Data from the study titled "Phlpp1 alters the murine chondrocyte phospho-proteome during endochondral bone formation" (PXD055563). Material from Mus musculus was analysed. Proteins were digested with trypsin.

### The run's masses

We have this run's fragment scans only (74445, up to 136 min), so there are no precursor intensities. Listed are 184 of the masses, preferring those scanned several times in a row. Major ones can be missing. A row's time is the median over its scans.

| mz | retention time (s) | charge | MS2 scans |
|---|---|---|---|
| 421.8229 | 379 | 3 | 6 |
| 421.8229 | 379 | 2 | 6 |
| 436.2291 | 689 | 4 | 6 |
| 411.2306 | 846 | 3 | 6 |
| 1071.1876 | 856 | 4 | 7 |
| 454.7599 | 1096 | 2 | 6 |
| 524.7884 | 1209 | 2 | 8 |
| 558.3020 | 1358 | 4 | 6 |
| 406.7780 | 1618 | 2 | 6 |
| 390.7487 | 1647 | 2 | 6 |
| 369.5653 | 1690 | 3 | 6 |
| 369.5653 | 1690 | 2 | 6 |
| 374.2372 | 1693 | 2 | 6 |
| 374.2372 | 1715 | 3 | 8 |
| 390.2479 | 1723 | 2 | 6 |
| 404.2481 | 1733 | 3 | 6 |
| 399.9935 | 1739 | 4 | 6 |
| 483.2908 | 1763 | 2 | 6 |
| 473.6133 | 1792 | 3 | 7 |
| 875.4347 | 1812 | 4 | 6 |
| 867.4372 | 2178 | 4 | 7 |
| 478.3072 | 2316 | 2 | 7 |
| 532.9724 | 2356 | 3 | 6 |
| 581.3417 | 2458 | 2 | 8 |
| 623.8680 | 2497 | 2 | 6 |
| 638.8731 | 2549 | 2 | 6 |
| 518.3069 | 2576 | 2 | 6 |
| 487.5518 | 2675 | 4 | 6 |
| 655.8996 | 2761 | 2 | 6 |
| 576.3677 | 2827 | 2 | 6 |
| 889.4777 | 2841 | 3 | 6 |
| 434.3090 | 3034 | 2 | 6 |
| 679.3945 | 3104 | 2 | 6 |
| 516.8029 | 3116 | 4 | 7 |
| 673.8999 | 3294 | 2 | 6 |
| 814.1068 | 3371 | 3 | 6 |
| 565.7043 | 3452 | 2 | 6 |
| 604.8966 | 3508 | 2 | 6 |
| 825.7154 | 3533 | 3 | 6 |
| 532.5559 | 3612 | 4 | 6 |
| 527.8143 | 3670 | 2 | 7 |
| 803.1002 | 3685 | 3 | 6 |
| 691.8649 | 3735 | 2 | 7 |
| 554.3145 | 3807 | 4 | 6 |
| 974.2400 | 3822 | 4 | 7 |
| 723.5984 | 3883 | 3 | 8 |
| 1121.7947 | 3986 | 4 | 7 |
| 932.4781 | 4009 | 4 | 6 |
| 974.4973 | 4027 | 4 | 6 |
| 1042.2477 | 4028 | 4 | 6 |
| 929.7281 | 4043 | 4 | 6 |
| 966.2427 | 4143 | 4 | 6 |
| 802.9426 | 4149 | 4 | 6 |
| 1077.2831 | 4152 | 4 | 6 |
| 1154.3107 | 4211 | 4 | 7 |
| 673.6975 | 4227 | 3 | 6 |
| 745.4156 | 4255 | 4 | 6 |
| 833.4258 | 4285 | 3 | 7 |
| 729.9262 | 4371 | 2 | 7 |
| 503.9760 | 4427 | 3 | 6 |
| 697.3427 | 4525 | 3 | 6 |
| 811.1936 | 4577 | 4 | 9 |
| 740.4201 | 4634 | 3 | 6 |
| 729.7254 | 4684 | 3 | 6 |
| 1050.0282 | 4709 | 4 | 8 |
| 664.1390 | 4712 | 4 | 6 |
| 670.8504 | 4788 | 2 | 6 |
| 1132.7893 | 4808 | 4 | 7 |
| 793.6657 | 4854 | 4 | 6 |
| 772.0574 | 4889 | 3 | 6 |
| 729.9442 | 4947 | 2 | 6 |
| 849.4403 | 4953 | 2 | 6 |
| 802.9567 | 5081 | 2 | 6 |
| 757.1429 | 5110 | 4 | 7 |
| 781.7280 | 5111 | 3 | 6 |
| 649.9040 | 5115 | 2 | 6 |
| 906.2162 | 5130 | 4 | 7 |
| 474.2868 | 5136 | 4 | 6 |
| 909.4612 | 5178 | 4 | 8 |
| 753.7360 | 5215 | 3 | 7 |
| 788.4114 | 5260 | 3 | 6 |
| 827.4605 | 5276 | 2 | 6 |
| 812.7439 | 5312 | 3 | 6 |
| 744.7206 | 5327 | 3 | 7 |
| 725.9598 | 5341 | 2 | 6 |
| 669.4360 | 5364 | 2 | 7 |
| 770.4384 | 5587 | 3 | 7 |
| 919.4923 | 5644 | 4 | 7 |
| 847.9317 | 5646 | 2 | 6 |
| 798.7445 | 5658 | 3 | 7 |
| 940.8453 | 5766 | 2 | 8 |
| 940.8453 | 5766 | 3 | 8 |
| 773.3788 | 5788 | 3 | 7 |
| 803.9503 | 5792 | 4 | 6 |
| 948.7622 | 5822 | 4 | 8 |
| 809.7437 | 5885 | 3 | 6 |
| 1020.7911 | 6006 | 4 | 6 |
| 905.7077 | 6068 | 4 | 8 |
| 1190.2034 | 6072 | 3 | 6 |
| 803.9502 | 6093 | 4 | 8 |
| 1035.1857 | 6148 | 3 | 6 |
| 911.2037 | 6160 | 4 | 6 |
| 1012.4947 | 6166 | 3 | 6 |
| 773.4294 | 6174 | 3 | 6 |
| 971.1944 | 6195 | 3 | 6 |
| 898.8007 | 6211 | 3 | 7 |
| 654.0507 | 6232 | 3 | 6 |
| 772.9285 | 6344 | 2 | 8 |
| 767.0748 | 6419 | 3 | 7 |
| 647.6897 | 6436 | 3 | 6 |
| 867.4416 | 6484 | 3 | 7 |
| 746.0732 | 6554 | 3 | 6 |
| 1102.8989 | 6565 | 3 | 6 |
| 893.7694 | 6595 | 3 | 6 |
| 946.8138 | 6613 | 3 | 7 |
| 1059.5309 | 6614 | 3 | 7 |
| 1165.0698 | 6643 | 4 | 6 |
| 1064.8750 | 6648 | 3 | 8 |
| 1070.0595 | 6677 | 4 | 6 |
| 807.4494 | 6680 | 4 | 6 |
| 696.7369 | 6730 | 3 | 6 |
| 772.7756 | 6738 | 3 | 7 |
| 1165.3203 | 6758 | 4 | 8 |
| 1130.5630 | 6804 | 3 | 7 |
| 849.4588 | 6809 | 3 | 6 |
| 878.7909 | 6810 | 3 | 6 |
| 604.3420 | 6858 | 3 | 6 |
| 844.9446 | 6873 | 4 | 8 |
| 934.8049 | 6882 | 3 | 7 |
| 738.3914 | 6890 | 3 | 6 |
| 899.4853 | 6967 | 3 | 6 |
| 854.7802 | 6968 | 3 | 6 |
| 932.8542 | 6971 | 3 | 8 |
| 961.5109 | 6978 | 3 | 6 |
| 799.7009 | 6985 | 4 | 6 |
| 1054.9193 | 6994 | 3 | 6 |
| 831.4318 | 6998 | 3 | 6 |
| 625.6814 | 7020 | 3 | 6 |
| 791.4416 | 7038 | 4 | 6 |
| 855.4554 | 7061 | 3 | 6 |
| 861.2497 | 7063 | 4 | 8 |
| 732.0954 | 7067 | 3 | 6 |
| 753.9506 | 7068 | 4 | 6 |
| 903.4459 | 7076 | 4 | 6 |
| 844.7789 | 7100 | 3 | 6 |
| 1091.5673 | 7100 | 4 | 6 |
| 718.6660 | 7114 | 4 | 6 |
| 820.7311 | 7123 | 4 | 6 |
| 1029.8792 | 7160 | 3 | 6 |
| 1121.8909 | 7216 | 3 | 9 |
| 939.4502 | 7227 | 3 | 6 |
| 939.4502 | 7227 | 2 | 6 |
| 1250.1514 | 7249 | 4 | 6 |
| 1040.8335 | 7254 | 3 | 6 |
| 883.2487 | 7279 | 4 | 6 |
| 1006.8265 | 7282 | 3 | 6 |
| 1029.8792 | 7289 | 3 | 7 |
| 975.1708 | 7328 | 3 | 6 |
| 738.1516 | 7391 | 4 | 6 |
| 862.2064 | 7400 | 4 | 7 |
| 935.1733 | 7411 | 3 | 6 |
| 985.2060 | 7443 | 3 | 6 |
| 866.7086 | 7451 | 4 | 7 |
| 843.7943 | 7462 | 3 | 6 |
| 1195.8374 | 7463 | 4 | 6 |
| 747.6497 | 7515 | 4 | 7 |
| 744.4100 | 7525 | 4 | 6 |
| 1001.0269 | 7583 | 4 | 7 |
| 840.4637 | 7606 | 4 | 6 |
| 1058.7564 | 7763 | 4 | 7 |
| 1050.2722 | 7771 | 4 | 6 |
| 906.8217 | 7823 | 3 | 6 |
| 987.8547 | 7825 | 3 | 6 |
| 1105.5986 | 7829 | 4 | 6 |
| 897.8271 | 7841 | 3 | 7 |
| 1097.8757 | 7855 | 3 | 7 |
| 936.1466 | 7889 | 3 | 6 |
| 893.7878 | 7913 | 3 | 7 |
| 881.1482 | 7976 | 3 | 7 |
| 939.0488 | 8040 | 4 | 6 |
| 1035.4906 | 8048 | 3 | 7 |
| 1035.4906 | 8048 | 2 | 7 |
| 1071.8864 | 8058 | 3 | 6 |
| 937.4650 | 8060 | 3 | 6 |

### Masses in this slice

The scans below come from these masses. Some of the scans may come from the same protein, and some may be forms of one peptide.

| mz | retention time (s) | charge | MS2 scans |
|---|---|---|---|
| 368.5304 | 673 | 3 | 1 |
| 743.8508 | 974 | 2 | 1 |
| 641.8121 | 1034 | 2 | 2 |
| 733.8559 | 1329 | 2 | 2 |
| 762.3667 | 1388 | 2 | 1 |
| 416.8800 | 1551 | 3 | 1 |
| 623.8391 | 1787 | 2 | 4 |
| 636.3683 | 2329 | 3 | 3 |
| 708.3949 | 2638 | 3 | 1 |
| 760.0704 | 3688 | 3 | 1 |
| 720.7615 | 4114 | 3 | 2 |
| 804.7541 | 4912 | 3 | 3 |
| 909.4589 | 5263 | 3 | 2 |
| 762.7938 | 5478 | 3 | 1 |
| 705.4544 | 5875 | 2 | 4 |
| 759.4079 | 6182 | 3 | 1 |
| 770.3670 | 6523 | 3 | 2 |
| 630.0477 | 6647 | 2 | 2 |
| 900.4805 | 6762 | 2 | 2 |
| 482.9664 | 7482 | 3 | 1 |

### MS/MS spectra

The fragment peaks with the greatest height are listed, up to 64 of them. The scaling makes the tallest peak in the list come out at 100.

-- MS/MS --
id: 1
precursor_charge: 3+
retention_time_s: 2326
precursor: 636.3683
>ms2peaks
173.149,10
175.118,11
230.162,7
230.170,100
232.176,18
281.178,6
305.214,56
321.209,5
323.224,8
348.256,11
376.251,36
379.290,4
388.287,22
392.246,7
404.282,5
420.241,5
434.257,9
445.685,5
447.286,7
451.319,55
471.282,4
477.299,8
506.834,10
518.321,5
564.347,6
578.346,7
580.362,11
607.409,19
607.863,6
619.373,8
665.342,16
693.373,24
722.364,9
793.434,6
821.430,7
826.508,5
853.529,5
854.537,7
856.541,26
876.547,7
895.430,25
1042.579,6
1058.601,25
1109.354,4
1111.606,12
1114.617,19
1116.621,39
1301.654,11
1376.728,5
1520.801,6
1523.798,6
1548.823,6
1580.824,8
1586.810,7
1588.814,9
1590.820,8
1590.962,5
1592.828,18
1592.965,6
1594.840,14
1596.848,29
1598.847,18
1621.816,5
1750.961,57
Marked peaks:
305.214 → intact tag
451.319 → y(1)
376.251 → b(1)
895.430 → b(6)
693.373 → b(4)
580.362 → y(2)
348.256 → a(1)
506.834 → y(3) 2+
477.299 → b(2)
578.346 → b(3)
607.863 → y(5) 2+
564.347 → y(4) 2+
Top hit: (tmtpro)-ATTDSDK(tmtpro)EK(tmtpro), confident
From: Zinc finger protein 280C (Znf280c, Q6P3Y5)

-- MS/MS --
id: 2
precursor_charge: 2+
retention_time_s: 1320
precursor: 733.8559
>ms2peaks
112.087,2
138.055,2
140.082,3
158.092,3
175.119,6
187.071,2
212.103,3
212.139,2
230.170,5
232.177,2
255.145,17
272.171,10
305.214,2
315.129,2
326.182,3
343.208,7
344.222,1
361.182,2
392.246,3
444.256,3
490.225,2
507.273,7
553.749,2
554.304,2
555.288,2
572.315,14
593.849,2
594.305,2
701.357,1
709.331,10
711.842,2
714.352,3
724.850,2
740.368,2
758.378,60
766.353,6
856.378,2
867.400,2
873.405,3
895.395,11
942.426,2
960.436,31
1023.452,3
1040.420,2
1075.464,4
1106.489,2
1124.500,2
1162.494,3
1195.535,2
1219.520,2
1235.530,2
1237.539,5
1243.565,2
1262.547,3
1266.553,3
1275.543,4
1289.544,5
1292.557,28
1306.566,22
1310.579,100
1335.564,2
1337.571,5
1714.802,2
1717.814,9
Marked peaks:
758.378 → y(7)
960.436 → y(9)
255.145 → y(2)-NH3
572.315 → y(5)
895.395 → b(6)
272.171 → y(2)
709.331 → b(4)
507.273 → b(2)
343.208 → y(3)
175.119 → y(1)
766.353 → b(5)
1075.464 → y(10)
326.182 → y(3)-NH3
444.256 → y(4)
1023.452 → b(7)
873.405 → y(8)
392.246 → b(1)
158.092 → y(1)-NH3
867.400 → a(6)
187.071 → internal GE
594.305 → b(3)
305.214 → intact tag
315.129 → internal GEQ
112.087 → imm R-NH3
1124.500 → b(8)
942.426 → y(9)-H2O
1195.535 → b(9)
724.850 → parent-H2O 2+
1106.489 → b(8)-H2O
740.368 → y(7)-H2O
554.304 → y(5)-H2O
856.378 → y(8)-NH3
555.288 → y(5)-NH3
701.357 → y(6)
Top hit: (tmtpro)-SDSDGEQTAPR, confident
From: Autophagy-related protein 2 homolog B (Atg2b, Q80XK6)

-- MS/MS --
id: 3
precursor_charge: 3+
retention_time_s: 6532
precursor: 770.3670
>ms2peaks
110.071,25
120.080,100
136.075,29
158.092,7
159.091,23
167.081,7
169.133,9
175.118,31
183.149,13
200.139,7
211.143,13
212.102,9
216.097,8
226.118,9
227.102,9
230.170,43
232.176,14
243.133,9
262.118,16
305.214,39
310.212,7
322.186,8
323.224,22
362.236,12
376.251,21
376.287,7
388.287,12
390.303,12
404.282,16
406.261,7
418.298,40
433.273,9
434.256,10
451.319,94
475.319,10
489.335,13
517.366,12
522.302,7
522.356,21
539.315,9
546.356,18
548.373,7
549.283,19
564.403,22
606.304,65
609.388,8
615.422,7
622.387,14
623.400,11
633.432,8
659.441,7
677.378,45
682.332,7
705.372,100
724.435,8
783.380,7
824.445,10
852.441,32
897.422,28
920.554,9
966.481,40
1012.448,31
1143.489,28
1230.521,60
Marked peaks:
705.372 → b(4)
120.080 → imm F
606.304 → b(3)
1230.521 → y(10)
677.378 → a(4)
966.481 → b(6)
305.214 → intact tag
852.441 → b(5)
1012.448 → y(8)
175.118 → y(1)
1143.489 → y(9)
897.422 → y(7)
549.283 → b(2)
262.118 → internal FN
824.445 → a(5)
434.256 → b(1)
322.186 → y(2)
216.097 → internal NT
682.332 → y(5)
406.261 → a(1)
783.380 → y(6)
522.302 → y(4)
158.092 → y(1)-NH3
Top hit: (tmtpro)-EDGVFNISMDNTC(cam)SLFR, confident
From: GMP synthase [glutamine-hydrolyzing] (Gmps, Q3THK7)

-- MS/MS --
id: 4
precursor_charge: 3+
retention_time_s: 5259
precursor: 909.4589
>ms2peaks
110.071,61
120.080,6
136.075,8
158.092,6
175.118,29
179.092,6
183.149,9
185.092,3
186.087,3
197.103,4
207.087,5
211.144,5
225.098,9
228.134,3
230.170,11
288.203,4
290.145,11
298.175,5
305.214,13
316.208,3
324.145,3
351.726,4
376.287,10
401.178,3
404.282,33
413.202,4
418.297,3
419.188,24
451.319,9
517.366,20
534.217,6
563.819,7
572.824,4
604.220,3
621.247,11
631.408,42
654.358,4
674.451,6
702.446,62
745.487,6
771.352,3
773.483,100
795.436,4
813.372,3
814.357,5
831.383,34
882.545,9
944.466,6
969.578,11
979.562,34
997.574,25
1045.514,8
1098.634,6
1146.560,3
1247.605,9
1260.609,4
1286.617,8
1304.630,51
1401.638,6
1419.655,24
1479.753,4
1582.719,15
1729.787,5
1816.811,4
Marked peaks:
773.483 → b(5)
702.446 → b(4)
110.071 → imm H
1304.630 → y(12)
631.408 → b(3)
979.562 → b(7)-H2O
831.383 → y(7)
404.282 → b(1)
175.118 → y(1)
997.574 → b(7)
1419.655 → y(13)
419.188 → y(3)
517.366 → b(2)
1582.719 → y(14)
305.214 → intact tag
969.578 → a(7)
290.145 → y(2)
621.247 → y(5)
376.287 → a(1)
225.098 → internal HS
1247.605 → y(11)
183.149 → internal LP-CO
1286.617 → y(12)-H2O
1045.514 → y(9)
136.075 → imm Y
563.819 → b(8)-H2O 2+
674.451 → a(4)
745.487 → a(5)
534.217 → y(4)
944.466 → y(8)
1401.638 → y(13)-H2O
158.092 → y(1)-NH3
120.080 → imm F
1729.787 → y(15)
207.087 → internal HS-H2O
814.357 → y(7)-NH3
211.144 → internal LP
298.175 → internal PIS
654.358 → b(9) 2+
413.202 → internal PISD
1479.753 → b(11)
1816.811 → y(16)
197.103 → internal HS-CO
572.824 → b(8) 2+
1146.560 → y(10)
604.220 → y(5)-NH3
813.372 → y(7)-H2O
228.134 → internal IN
401.178 → y(3)-H2O
186.087 → internal NA
Top hit: (tmtpro)-VINAAHSFYN(deam)GTTTLPISDEDR, confident
From: GMP synthase [glutamine-hydrolyzing] (Gmps, Q3THK7)

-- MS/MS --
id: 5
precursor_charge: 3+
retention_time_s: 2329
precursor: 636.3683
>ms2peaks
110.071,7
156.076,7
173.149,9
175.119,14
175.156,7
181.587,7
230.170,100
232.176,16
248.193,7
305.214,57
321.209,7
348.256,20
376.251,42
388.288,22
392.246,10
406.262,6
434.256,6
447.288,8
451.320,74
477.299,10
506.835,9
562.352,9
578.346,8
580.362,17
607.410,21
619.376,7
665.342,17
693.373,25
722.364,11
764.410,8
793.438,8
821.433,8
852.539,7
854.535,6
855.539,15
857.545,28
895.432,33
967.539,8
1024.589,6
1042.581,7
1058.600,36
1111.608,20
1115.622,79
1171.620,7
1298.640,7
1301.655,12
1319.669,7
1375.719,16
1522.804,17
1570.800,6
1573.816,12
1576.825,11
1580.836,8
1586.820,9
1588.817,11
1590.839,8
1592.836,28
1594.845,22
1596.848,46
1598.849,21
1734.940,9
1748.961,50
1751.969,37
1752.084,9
Same precursor as scan 1 and at about the same time. The peaks in common include that scan's b(1), b(2), b(3), b(4), b(6), y(1), y(2) and y(3) 2+.
Marked peaks:
451.320 → y(1)
305.214 → intact tag
376.251 → b(1)
895.432 → b(6)
693.373 → b(4)
348.256 → a(1)
580.362 → y(2)
477.299 → b(2)
562.352 → y(2)-H2O
506.835 → y(3) 2+
578.346 → b(3)
764.410 → internal SDK(tmtpro)E
Top hit: (tmtpro)-ATTDSDK(tmtpro)EK(tmtpro), confident
From: Zinc finger protein 280C (Znf280c, Q6P3Y5)

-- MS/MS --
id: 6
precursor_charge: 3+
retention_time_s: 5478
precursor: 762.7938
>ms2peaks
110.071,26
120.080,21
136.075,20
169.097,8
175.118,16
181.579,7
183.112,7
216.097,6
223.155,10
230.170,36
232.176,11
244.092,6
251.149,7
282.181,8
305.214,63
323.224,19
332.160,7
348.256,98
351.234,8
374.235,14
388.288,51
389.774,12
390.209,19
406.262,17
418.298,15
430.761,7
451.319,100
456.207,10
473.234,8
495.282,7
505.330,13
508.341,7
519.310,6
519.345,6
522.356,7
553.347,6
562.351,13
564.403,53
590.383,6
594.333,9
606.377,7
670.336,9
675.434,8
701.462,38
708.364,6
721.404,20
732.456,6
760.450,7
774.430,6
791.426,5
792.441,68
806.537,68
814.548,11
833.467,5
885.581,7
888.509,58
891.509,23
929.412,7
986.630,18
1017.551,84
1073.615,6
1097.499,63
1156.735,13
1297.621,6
Marked peaks:
451.319 → y(1)
1017.551 → b(3)
305.214 → intact tag
888.509 → b(2)
564.403 → y(2)
701.462 → y(3)
110.071 → imm H
986.630 → y(6)
1156.735 → y(8)
814.548 → y(4)
456.207 → b(1)
594.333 → b(5) 2+
675.434 → internal K(tmtpro)EL
351.234 → y(3) 2+
885.581 → y(5)
732.456 → internal K(tmtpro)ELG
Top hit: (tmtpro)-C(triox)K(tmtpro)ELGITALHIK(tmtpro), probable
From: Small ribosomal subunit protein uS11 (Rps14, P62264)

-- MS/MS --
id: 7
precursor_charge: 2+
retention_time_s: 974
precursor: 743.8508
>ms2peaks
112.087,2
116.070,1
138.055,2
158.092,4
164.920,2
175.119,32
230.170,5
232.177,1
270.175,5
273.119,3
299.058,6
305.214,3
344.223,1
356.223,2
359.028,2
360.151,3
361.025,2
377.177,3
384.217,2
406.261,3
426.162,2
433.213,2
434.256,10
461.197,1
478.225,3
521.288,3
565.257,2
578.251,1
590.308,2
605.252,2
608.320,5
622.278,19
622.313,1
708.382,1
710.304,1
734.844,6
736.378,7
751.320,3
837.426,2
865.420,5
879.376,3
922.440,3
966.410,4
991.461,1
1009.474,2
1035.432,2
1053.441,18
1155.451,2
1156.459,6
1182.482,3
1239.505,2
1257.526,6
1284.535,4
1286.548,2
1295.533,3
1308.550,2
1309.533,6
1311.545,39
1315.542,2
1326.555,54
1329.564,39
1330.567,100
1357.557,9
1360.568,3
Marked peaks:
175.119 → y(1)
622.278 → y(6)
1053.441 → y(10)
434.256 → b(1)
736.378 → b(4)
734.844 → parent-H2O 2+
865.420 → b(5)
608.320 → b(3)
966.410 → y(9)
158.092 → y(1)-NH3
360.151 → y(3)-NH3
751.320 → y(7)
273.119 → y(2)-NH3
922.440 → b(6)
521.288 → b(2)
406.261 → a(1)
377.177 → y(3)
305.214 → intact tag
879.376 → y(8)
478.225 → y(4)
565.257 → y(5)
112.087 → imm R-NH3
605.252 → y(6)-NH3
837.426 → a(5)
1009.474 → b(7)
1035.432 → y(10)-H2O
590.308 → b(3)-H2O
991.461 → b(7)-H2O
461.197 → y(4)-NH3
708.382 → a(4)
Top hit: (tmtpro)-ESSQEGSTSDR, confident
From: Semaphorin-3D (Sema3d, Q8BH34)

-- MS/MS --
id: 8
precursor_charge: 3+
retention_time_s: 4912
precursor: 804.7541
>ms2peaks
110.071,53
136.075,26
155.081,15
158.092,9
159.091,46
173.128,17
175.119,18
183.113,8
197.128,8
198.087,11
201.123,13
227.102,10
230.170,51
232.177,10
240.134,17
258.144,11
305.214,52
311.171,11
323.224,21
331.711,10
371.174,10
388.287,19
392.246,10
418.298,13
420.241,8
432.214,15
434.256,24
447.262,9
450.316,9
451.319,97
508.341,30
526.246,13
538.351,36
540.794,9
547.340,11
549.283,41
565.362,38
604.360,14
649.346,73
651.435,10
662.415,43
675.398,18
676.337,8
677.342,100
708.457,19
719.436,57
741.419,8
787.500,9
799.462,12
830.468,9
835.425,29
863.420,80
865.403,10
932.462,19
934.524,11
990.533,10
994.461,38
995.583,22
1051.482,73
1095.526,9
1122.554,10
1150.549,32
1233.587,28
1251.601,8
Marked peaks:
677.342 → b(3)
451.319 → y(1)
863.420 → b(4)
649.346 → a(3)
1051.482 → b(6)
719.436 → y(5)
305.214 → intact tag
159.091 → imm W
662.415 → y(4)
549.283 → b(2)
565.362 → y(3)
994.461 → b(5)
1150.549 → b(7)
508.341 → y(2)
835.425 → a(4)
1233.587 → b(8)-H2O
434.256 → b(1)
240.134 → internal GVT-H2O
173.128 → internal VT-CO
155.081 → internal GP
201.123 → internal VT
258.144 → internal GVT
934.524 → y(7)
1122.554 → a(7)
331.711 → y(4) 2+
830.468 → y(6)-NH3
1251.601 → b(8)
183.113 → internal VT-H2O
Top hit: (tmtpro)-EDQWMGVTVQSQGPGGK(tmtpro), confident
From: Integrin alpha-6 (Itga6, Q61739)

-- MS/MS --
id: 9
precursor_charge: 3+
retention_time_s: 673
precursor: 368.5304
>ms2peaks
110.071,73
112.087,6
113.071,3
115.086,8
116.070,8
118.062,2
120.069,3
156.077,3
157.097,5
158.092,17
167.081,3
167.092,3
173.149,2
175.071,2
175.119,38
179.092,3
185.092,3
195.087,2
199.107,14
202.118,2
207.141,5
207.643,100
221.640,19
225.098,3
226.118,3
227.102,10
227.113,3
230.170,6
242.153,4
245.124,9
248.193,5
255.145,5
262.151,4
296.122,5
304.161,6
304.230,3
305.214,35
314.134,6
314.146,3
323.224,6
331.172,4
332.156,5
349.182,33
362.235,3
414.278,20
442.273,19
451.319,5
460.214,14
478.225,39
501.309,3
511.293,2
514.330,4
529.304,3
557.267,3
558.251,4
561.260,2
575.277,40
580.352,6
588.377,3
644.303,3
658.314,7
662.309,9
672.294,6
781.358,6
Marked peaks:
110.071 → imm H
575.277 → y(5)
478.225 → y(4)
175.119 → y(1)
305.214 → intact tag
349.182 → y(3)
414.278 → a(1)
442.273 → b(1)
221.640 → b(1) 2+
158.092 → y(1)-NH3
460.214 → y(4)-H2O
199.107 → internal PE-CO
227.102 → internal PE
662.309 → y(6)
245.124 → y(2)-NH3
112.087 → imm R-NH3
314.134 → internal SPE
157.097 → internal SP-CO
296.122 → internal SPE-H2O
332.156 → y(3)-NH3
558.251 → y(5)-NH3
262.151 → y(2)
331.172 → y(3)-H2O
185.092 → internal SP
557.267 → y(5)-H2O
529.304 → b(2)
501.309 → a(2)
644.303 → y(6)-H2O
167.081 → internal SP-H2O
175.071 → internal SS
511.293 → b(2)-H2O
Top hit: (tmtpro)-HSPESSR, confident
From: Golgi-associated plant pathogenesis-related protein 1 (Glipr2, Q9CYL5)

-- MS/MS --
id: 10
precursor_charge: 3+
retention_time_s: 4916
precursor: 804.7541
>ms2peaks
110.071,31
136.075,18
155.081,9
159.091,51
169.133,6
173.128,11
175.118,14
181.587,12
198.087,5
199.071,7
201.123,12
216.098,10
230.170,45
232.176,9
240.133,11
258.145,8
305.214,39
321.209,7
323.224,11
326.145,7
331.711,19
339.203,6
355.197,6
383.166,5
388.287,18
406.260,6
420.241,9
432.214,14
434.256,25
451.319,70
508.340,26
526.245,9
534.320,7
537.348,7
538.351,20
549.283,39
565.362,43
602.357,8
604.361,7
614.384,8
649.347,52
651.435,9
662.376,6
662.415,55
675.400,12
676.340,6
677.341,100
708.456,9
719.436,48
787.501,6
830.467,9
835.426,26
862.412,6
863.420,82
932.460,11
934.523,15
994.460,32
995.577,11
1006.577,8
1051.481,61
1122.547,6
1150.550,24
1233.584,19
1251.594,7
Same precursor as scan 8 and at about the same time. Recurring here: that scan's b(8), y(1), y(2), y(3), y(4), y(4) 2+, y(5) and y(7).
Marked peaks:
677.341 → b(3)
863.420 → b(4)
451.319 → y(1)
1051.481 → b(6)
662.415 → y(4)
649.347 → a(3)
159.091 → imm W
719.436 → y(5)
565.362 → y(3)
549.283 → b(2)
305.214 → intact tag
994.460 → b(5)
508.340 → y(2)
835.426 → a(4)
434.256 → b(1)
1150.550 → b(7)
331.711 → y(4) 2+
1233.584 → b(8)-H2O
934.523 → y(7)
201.123 → internal VT
240.133 → internal GVT-H2O
173.128 → internal VT-CO
216.098 → internal QS
830.467 → y(6)-NH3
155.081 → internal GP
258.145 → internal GVT
1251.594 → b(8)
406.260 → a(1)
198.087 → internal QS-H2O
Top hit: (tmtpro)-EDQWMGVTVQSQGPGGK(tmtpro), confident
From: Integrin alpha-6 (Itga6, Q61739)

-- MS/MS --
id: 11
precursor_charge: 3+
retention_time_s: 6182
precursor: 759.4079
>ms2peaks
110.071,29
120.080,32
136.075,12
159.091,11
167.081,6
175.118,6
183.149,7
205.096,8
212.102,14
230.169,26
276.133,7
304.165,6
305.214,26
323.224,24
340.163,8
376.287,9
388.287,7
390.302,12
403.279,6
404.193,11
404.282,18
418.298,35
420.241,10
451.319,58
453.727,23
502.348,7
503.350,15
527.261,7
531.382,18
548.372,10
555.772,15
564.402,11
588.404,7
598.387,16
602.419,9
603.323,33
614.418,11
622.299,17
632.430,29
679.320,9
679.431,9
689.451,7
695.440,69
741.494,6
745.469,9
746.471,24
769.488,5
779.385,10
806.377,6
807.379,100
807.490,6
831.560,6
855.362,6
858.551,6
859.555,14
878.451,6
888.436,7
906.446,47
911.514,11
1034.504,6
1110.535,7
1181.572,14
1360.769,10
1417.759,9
Marked peaks:
807.379 → b(5)
695.440 → y(3)
451.319 → y(1)
906.446 → b(6)
120.080 → imm F
305.214 → intact tag
622.299 → b(3)
598.387 → y(2)
1181.572 → b(9)
911.514 → y(5)
779.385 → a(5)
420.241 → b(1)
679.320 → b(4)
276.133 → internal FGA
1110.535 → b(8)
888.436 → b(6)-H2O
304.165 → internal VFG
878.451 → a(6)
Top hit: (tmtpro)-DSDGQVFGALASEPFK(tmtpro), confident
From: Oxidation resistance protein 1 (Oxr1, Q4KMM3)
Likely interfering peptide: (tmtpro)-VVVSGLPPSGSWQDLK(tmtpro)/3 at m/z 759.78, with b(2) 503.350, y(2) 564.402, b(3) 602.419, y(3) 679.431, b(4) 689.451, b(5) 746.471, y(4) 807.490, b(6) 859.555

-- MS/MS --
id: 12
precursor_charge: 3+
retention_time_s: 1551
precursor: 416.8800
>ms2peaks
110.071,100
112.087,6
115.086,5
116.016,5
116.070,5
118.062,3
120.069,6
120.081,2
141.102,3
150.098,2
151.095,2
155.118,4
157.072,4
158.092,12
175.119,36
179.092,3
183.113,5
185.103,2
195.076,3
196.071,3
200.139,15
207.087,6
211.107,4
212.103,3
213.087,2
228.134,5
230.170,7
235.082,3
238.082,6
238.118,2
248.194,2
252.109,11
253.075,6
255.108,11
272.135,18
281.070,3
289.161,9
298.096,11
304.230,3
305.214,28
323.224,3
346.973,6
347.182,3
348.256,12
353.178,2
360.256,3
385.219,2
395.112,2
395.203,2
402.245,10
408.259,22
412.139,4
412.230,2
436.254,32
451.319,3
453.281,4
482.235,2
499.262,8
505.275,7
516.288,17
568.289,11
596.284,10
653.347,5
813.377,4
Marked peaks:
110.071 → imm H
175.119 → y(1)
436.254 → b(1)
305.214 → intact tag
408.259 → a(1)
272.135 → y(2)-NH3
516.288 → y(4)
200.139 → internal NI-CO
158.092 → y(1)-NH3
298.096 → internal C(cam)H
252.109 → internal HN
568.289 → a(2)
596.284 → b(2)
402.245 → y(3)
289.161 → y(2)
499.262 → y(4)-NH3
112.087 → imm R-NH3
228.134 → internal NI
653.347 → y(5)
412.139 → internal C(cam)HN
813.377 → y(6)
385.219 → y(3)-NH3
Top hit: (tmtpro)-MC(cam)HNINR, confident
From: GMP synthase [glutamine-hydrolyzing] (Gmps, Q3THK7)

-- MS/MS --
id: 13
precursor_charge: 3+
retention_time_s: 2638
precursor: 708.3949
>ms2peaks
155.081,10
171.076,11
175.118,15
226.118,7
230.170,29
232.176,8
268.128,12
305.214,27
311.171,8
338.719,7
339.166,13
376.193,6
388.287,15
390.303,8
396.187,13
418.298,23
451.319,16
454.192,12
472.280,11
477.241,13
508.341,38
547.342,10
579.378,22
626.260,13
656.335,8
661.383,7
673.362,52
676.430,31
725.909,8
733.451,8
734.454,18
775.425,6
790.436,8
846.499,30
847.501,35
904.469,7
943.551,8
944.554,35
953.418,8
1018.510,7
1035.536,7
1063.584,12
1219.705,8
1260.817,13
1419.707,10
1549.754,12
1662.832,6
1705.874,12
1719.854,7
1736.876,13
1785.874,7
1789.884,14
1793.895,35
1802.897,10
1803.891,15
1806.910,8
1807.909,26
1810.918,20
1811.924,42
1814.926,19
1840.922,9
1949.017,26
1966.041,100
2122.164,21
Marked peaks:
673.362 → y(6)
305.214 → intact tag
418.298 → b(1)
175.118 → y(1)
477.241 → y(4)
1705.874 → y(12)
547.342 → b(2)
390.303 → a(1)
656.335 → y(6)-NH3
1219.705 → y(8)
725.909 → b(7) 2+
661.383 → b(3)
904.469 → b(5)
1018.510 → b(6)
376.193 → y(3)
775.425 → b(4)
Top hit: (tmtpro)-LENNENK(tmtpro)PVTNSR, confident
From: YTH domain-containing family protein 2 (Ythdf2, Q91YT7)

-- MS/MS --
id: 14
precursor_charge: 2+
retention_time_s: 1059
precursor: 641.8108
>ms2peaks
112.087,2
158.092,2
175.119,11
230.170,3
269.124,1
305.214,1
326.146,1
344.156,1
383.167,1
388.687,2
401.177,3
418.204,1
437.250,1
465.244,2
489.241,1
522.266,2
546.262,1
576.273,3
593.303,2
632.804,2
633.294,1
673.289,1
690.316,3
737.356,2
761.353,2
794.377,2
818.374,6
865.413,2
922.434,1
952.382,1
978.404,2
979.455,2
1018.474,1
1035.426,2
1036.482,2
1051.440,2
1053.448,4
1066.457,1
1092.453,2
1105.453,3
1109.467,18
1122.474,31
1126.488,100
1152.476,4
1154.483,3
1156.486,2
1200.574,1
Marked peaks:
175.119 → y(1)
818.374 → y(10)
401.177 → y(4)-NH3
690.316 → y(8)
794.377 → b(6)
465.244 → b(1)
865.413 → b(7)
761.353 → y(9)
593.303 → b(3)
158.092 → y(1)-NH3
112.087 → imm R-NH3
522.266 → b(2)
737.356 → b(5)
979.455 → b(9)
632.804 → parent-H2O 2+
546.262 → y(6)
922.434 → b(8)
633.294 → y(7)
344.156 → y(3)-NH3
489.241 → y(5)
418.204 → y(4)
305.214 → intact tag
437.250 → a(1)
673.289 → y(8)-NH3
Top hit: (tmtpro)-C(cam)GAGSGAGGER, confident
From: Alpha-1-syntrophin (Snta1, Q61234)

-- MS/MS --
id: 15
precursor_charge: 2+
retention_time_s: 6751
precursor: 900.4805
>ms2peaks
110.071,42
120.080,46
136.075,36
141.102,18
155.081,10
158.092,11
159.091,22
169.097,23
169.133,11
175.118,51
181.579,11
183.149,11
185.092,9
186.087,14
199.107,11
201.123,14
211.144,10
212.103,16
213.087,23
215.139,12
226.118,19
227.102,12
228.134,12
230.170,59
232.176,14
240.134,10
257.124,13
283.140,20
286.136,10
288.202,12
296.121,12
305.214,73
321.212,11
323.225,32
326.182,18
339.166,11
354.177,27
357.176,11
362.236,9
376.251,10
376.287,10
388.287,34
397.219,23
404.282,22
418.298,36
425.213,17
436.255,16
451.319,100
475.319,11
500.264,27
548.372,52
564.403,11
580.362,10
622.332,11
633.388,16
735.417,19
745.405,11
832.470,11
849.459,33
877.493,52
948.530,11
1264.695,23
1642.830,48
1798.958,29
Marked peaks: no assignments
Top hit: no reliable match

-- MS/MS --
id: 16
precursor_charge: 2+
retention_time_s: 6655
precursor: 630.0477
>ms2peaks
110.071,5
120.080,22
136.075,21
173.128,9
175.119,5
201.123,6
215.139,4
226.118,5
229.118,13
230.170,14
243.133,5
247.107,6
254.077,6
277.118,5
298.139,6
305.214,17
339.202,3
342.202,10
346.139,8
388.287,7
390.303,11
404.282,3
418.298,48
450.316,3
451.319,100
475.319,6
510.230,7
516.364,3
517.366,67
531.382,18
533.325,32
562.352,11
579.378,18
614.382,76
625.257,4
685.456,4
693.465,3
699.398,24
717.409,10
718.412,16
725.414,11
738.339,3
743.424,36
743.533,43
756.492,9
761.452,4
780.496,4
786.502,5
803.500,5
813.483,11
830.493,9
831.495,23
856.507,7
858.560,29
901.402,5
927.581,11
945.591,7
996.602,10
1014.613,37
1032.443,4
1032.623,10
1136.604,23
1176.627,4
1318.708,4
Marked peaks: no assignments
Top hit: no reliable match
Some peaks fit a peptide that may have been co-isolated: (tmtpro)-IVLLDSSLEYK(tmtpro)/3 at m/z 630.05, with y(1) 451.319, b(2) 517.366, y(2) 614.382, y(3) 743.424, b(4) 743.533, y(4) 856.507, b(5) 858.560, b(6) 945.591, b(7) 1032.623

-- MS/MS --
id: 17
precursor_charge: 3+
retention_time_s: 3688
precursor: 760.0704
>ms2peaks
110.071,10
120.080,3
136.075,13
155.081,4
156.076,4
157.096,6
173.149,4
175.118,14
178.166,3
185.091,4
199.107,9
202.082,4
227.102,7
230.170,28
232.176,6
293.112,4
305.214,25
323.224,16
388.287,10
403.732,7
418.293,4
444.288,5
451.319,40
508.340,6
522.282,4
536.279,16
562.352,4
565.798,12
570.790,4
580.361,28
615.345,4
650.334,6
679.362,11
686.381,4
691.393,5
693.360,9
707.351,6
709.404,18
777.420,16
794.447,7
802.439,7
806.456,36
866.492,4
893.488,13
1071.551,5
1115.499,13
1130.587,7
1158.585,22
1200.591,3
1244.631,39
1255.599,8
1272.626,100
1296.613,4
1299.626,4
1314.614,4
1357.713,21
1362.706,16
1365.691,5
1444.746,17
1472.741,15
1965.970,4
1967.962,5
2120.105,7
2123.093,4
Marked peaks:
1272.626 → b(8)
451.319 → y(1)
1244.631 → a(8)
806.456 → y(4)
580.361 → y(2)
305.214 → intact tag
1158.585 → b(7)
709.404 → y(3)
1444.746 → a(10)
536.279 → b(6) 2+
777.420 → b(4)-NH3
1472.741 → b(10)
893.488 → y(5)
136.075 → imm Y
693.360 → b(9) 2+
199.107 → internal PE-CO
1255.599 → b(8)-NH3
403.732 → y(4) 2+
794.447 → b(4)
227.102 → internal PE
1130.587 → a(7)
157.096 → internal SP-CO
1071.551 → b(6)
691.393 → y(3)-H2O
202.082 → internal NS
570.790 → b(7)-H2O 2+
562.352 → y(2)-H2O
185.091 → internal SP
293.112 → internal EY
120.080 → imm F
Top hit: (tmtpro)-RFGEYNSNISPEEK(tmtpro), confident
From: Nucleolar protein 14 (Nop14, Q8R3N1)

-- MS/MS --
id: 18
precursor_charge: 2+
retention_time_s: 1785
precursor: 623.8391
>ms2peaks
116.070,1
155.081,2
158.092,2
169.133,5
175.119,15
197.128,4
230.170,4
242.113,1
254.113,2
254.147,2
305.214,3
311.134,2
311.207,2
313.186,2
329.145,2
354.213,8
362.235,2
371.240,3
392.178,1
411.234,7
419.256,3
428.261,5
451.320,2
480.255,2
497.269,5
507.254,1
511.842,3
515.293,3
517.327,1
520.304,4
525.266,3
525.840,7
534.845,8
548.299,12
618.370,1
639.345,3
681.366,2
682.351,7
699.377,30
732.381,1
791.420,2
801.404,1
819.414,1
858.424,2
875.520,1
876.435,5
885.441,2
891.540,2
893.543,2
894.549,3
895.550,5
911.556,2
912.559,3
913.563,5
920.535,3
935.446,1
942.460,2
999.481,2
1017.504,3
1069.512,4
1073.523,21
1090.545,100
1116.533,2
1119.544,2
Marked peaks:
699.377 → y(7)
175.119 → y(1)
548.299 → b(3)
354.213 → y(3)-NH3
411.234 → y(4)-NH3
682.351 → y(7)-NH3
428.261 → y(4)
876.435 → b(7)
520.304 → a(3)
515.293 → y(5)
305.214 → intact tag
525.266 → internal PSSGPV
371.240 → y(3)
419.256 → b(2)
158.092 → y(1)-NH3
681.366 → y(7)-H2O
329.145 → internal PSSG
885.441 → y(9)
362.235 → b(1)
858.424 → b(7)-H2O
791.420 → a(6)
732.381 → b(5)
819.414 → b(6)
242.113 → internal SGP
801.404 → b(6)-H2O
Top hit: (tmtpro)-GGEPSSGPVR, confident
From: Cytokine receptor-like factor 1 (Crlf1, Q9JM58)

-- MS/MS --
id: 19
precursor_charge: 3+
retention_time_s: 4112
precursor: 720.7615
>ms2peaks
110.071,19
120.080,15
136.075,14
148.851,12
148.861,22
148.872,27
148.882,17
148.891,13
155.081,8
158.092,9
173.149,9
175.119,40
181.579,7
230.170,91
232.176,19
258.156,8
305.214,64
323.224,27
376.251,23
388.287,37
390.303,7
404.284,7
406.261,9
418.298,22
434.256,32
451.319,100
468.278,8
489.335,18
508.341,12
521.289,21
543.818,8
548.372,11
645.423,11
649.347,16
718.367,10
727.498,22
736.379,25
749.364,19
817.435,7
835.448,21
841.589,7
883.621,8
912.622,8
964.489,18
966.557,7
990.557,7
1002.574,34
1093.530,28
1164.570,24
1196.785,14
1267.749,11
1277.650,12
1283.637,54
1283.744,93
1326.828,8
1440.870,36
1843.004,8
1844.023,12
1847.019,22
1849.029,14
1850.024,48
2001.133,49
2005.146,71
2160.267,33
Marked peaks:
451.319 → y(1)
305.214 → intact tag
2160.267 → parent
434.256 → b(1)
1093.530 → b(7)
736.379 → b(4)
1164.570 → b(8)
521.289 → b(2)
835.448 → b(5)
964.489 → b(6)
649.347 → b(3)
1196.785 → y(5)
1277.650 → b(9)
718.367 → b(4)-H2O
406.261 → a(1)
883.621 → y(2)
817.435 → b(5)-H2O
Top hit: (tmtpro)-ESQSVEEALK(tmtpro)K(tmtpro), confident
From: GMP synthase [glutamine-hydrolyzing] (Gmps, Q3THK7)

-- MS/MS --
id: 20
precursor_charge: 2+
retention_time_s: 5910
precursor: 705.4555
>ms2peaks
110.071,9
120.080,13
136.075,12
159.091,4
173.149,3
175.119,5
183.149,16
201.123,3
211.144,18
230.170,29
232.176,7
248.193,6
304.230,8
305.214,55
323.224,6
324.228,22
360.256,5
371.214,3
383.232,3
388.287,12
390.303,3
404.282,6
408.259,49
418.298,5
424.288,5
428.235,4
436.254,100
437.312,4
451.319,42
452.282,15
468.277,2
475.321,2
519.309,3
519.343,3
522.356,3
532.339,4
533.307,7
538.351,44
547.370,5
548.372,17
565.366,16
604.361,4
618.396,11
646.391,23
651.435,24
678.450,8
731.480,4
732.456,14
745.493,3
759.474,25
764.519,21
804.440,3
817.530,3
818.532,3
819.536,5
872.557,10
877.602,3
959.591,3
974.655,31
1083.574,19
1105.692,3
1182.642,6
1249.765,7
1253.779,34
Marked peaks:
436.254 → b(1)
305.214 → intact tag
408.259 → a(1)
538.351 → y(2)
451.319 → y(1)
974.655 → y(6)
759.474 → b(4)
651.435 → y(3)
646.391 → b(3)
324.228 → internal PIL
764.519 → y(4)
211.144 → internal PI
183.149 → internal PI-CO
618.396 → a(3)
872.557 → b(5)
533.307 → b(2)
731.480 → a(4)
437.312 → internal PILI
877.602 → y(5)
201.123 → internal IS
959.591 → b(6)
Top hit: (tmtpro)-MPILISK(tmtpro), confident
From: Alpha-1-syntrophin (Snta1, Q61234) (or a close relative)

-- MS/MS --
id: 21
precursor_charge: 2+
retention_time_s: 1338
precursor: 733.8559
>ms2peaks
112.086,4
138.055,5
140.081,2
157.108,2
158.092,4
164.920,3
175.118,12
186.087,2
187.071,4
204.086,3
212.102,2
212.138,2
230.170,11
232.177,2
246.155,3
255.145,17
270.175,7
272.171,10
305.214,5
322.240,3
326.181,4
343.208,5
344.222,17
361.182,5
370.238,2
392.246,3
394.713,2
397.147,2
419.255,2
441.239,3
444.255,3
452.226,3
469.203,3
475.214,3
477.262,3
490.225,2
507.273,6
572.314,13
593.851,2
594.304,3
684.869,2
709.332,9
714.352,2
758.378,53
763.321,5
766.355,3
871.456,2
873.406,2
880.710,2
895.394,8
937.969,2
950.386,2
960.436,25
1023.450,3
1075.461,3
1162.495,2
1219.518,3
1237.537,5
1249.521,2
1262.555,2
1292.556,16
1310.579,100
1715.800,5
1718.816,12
Same precursor as scan 2 and at about the same time. Recurring here: scan 2's y(2), y(3), y(4), y(5), y(7), y(8), y(9) and y(10).
Marked peaks:
758.378 → y(7)
960.436 → y(9)
255.145 → y(2)-NH3
572.314 → y(5)
175.118 → y(1)
272.171 → y(2)
709.332 → b(4)
895.394 → b(6)
507.273 → b(2)
305.214 → intact tag
343.208 → y(3)
158.092 → y(1)-NH3
112.086 → imm R-NH3
187.071 → internal GE
326.181 → y(3)-NH3
766.355 → b(5)
1023.450 → b(7)
444.255 → y(4)
594.304 → b(3)
1075.461 → y(10)
392.246 → b(1)
873.406 → y(8)
157.108 → y(1)-H2O
Top hit: (tmtpro)-SDSDGEQTAPR, confident
From: Autophagy-related protein 2 homolog B (Atg2b, Q80XK6)

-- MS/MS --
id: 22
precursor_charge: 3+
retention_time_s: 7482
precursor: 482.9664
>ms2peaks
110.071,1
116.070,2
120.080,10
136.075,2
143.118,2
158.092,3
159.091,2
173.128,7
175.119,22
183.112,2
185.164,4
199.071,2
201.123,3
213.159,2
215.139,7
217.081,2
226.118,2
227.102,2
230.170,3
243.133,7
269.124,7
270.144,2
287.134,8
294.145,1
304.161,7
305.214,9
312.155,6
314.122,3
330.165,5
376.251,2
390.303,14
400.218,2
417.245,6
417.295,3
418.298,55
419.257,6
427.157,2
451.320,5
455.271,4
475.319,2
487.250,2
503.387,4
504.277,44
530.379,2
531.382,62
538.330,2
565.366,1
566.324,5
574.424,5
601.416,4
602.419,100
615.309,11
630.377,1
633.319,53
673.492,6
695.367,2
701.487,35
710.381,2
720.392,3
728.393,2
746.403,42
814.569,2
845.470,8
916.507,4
Marked peaks:
602.419 → b(3)
531.382 → b(2)
418.298 → b(1)
633.319 → y(5)
504.277 → y(4)
746.403 → y(6)
701.487 → b(4)
175.119 → y(1)
390.303 → a(1)
615.309 → y(5)-H2O
305.214 → intact tag
287.134 → y(2)-NH3
845.470 → y(7)
243.133 → internal LE
173.128 → internal SI-CO
215.139 → internal LE-CO
304.161 → y(2)
312.155 → internal LES-H2O
417.245 → y(3)
673.492 → a(4)
330.165 → internal LES
574.424 → a(3)
916.507 → y(8)
503.387 → a(2)
185.164 → internal VL-CO
158.092 → y(1)-NH3
201.123 → internal SI
217.081 → internal ES
199.071 → internal ES-H2O
814.569 → b(5)
183.112 → internal SI-H2O
728.393 → y(6)-H2O
487.250 → y(4)-NH3
400.218 → y(3)-NH3
213.159 → internal VL
Top hit: (tmtpro)-LIAVLESIER, confident
From: E3 ubiquitin-protein ligase HECTD1 (Hectd1, Q69ZR2)

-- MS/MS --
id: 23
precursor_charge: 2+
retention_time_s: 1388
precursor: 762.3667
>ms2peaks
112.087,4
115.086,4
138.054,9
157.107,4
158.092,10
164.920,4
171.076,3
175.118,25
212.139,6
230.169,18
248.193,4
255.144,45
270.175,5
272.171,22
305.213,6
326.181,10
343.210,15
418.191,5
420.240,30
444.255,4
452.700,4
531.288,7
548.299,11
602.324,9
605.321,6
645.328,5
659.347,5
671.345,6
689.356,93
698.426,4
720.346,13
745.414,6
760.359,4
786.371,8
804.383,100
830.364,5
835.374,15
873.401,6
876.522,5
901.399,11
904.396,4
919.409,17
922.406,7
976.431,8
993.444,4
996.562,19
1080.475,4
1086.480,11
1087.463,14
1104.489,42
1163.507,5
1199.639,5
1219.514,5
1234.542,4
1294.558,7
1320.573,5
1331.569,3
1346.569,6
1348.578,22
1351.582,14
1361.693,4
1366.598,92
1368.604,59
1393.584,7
Marked peaks:
804.383 → y(8)
689.356 → y(7)
255.144 → y(2)-NH3
1104.489 → y(11)
420.240 → b(1)
175.118 → y(1)
272.171 → y(2)
919.409 → y(9)
835.374 → b(5)
343.210 → y(3)
1087.463 → y(11)-NH3
720.346 → b(4)
1086.480 → y(11)-H2O
548.299 → b(2)
901.399 → y(9)-H2O
326.181 → y(3)-NH3
158.092 → y(1)-NH3
602.324 → y(6)
976.431 → y(10)
786.371 → y(8)-H2O
922.406 → b(6)
531.288 → y(5)
605.321 → b(3)
671.345 → y(7)-H2O
305.213 → intact tag
1163.507 → b(9)-H2O
993.444 → b(7)
904.396 → b(6)-H2O
157.107 → y(1)-H2O
112.087 → imm R-NH3
444.255 → y(4)
1234.542 → b(10)-H2O
1080.475 → b(8)
Top hit: (tmtpro)-DQGN(deam)DSASTAPR, confident
From: Oxidation resistance protein 1 (Oxr1, Q4KMM3)

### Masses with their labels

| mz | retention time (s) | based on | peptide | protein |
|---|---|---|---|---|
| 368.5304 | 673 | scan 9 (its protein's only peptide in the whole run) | (tmtpro)-HSPESSR | Glipr2 (rests on one peptide) |
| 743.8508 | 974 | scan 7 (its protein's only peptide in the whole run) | (tmtpro)-ESSQEGSTSDR | Sema3d (rests on one peptide) |
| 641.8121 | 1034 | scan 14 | (tmtpro)-C(cam)GAGSGAGGER | Snta1 |
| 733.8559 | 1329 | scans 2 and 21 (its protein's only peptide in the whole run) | (tmtpro)-SDSDGEQTAPR | Atg2b (rests on one peptide) |
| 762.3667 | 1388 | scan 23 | (tmtpro)-DQGN(deam)DSASTAPR | Oxr1 |
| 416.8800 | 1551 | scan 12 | (tmtpro)-MC(cam)HNINR | Gmps |
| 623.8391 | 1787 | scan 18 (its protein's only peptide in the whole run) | (tmtpro)-GGEPSSGPVR | Crlf1 (rests on one peptide) |
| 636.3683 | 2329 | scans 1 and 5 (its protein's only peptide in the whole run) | (tmtpro)-ATTDSDK(tmtpro)EK(tmtpro) | Znf280c (rests on one peptide) |
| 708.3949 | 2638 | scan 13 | (tmtpro)-LENNENK(tmtpro)PVTNSR | Ythdf2 |
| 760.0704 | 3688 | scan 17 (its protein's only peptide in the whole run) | (tmtpro)-RFGEYNSNISPEEK(tmtpro) | Nop14 (rests on one peptide) |
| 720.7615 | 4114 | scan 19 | (tmtpro)-ESQSVEEALK(tmtpro)K(tmtpro) | Gmps |
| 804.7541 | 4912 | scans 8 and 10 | (tmtpro)-EDQWMGVTVQSQGPGGK(tmtpro) | Itga6 |
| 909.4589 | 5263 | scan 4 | (tmtpro)-VINAAHSFYN(deam)GTTTLPISDEDR | Gmps |
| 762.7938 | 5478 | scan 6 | (tmtpro)-C(triox)K(tmtpro)ELGITALHIK(tmtpro) | Rps14 |
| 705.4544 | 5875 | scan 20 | (tmtpro)-MPILISK(tmtpro) | Snta1 (or a close relative) |
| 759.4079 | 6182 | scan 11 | (tmtpro)-DSDGQVFGALASEPFK(tmtpro) | Oxr1 |
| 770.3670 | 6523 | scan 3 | (tmtpro)-EDGVFNISMDNTC(cam)SLFR | Gmps |
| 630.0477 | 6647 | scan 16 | unknown | - |
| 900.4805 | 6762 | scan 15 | unknown | - |
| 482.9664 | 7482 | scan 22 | (tmtpro)-LIAVLESIER | Hectd1 |

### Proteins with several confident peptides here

- Scans 3, 4, 12 and 19: 4 peptides of GMP synthase [glutamine-hydrolyzing] (Gmps, Q3THK7). These scans cover residues 125-141, 279-289, 296-317 and 553-559 of its 693 residues.
- Scans 11 and 23: 2 peptides of Oxidation resistance protein 1 (Oxr1, Q4KMM3). These scans cover residues 318-329 and 761-776 of its 866 residues.
- Scans 14 and 20: 2 peptides of Alpha-1-syntrophin (Snta1, Q61234). These scans cover residues 17-27 and 104-110 of its 503 residues. 1 of the peptides could also come from a close relative.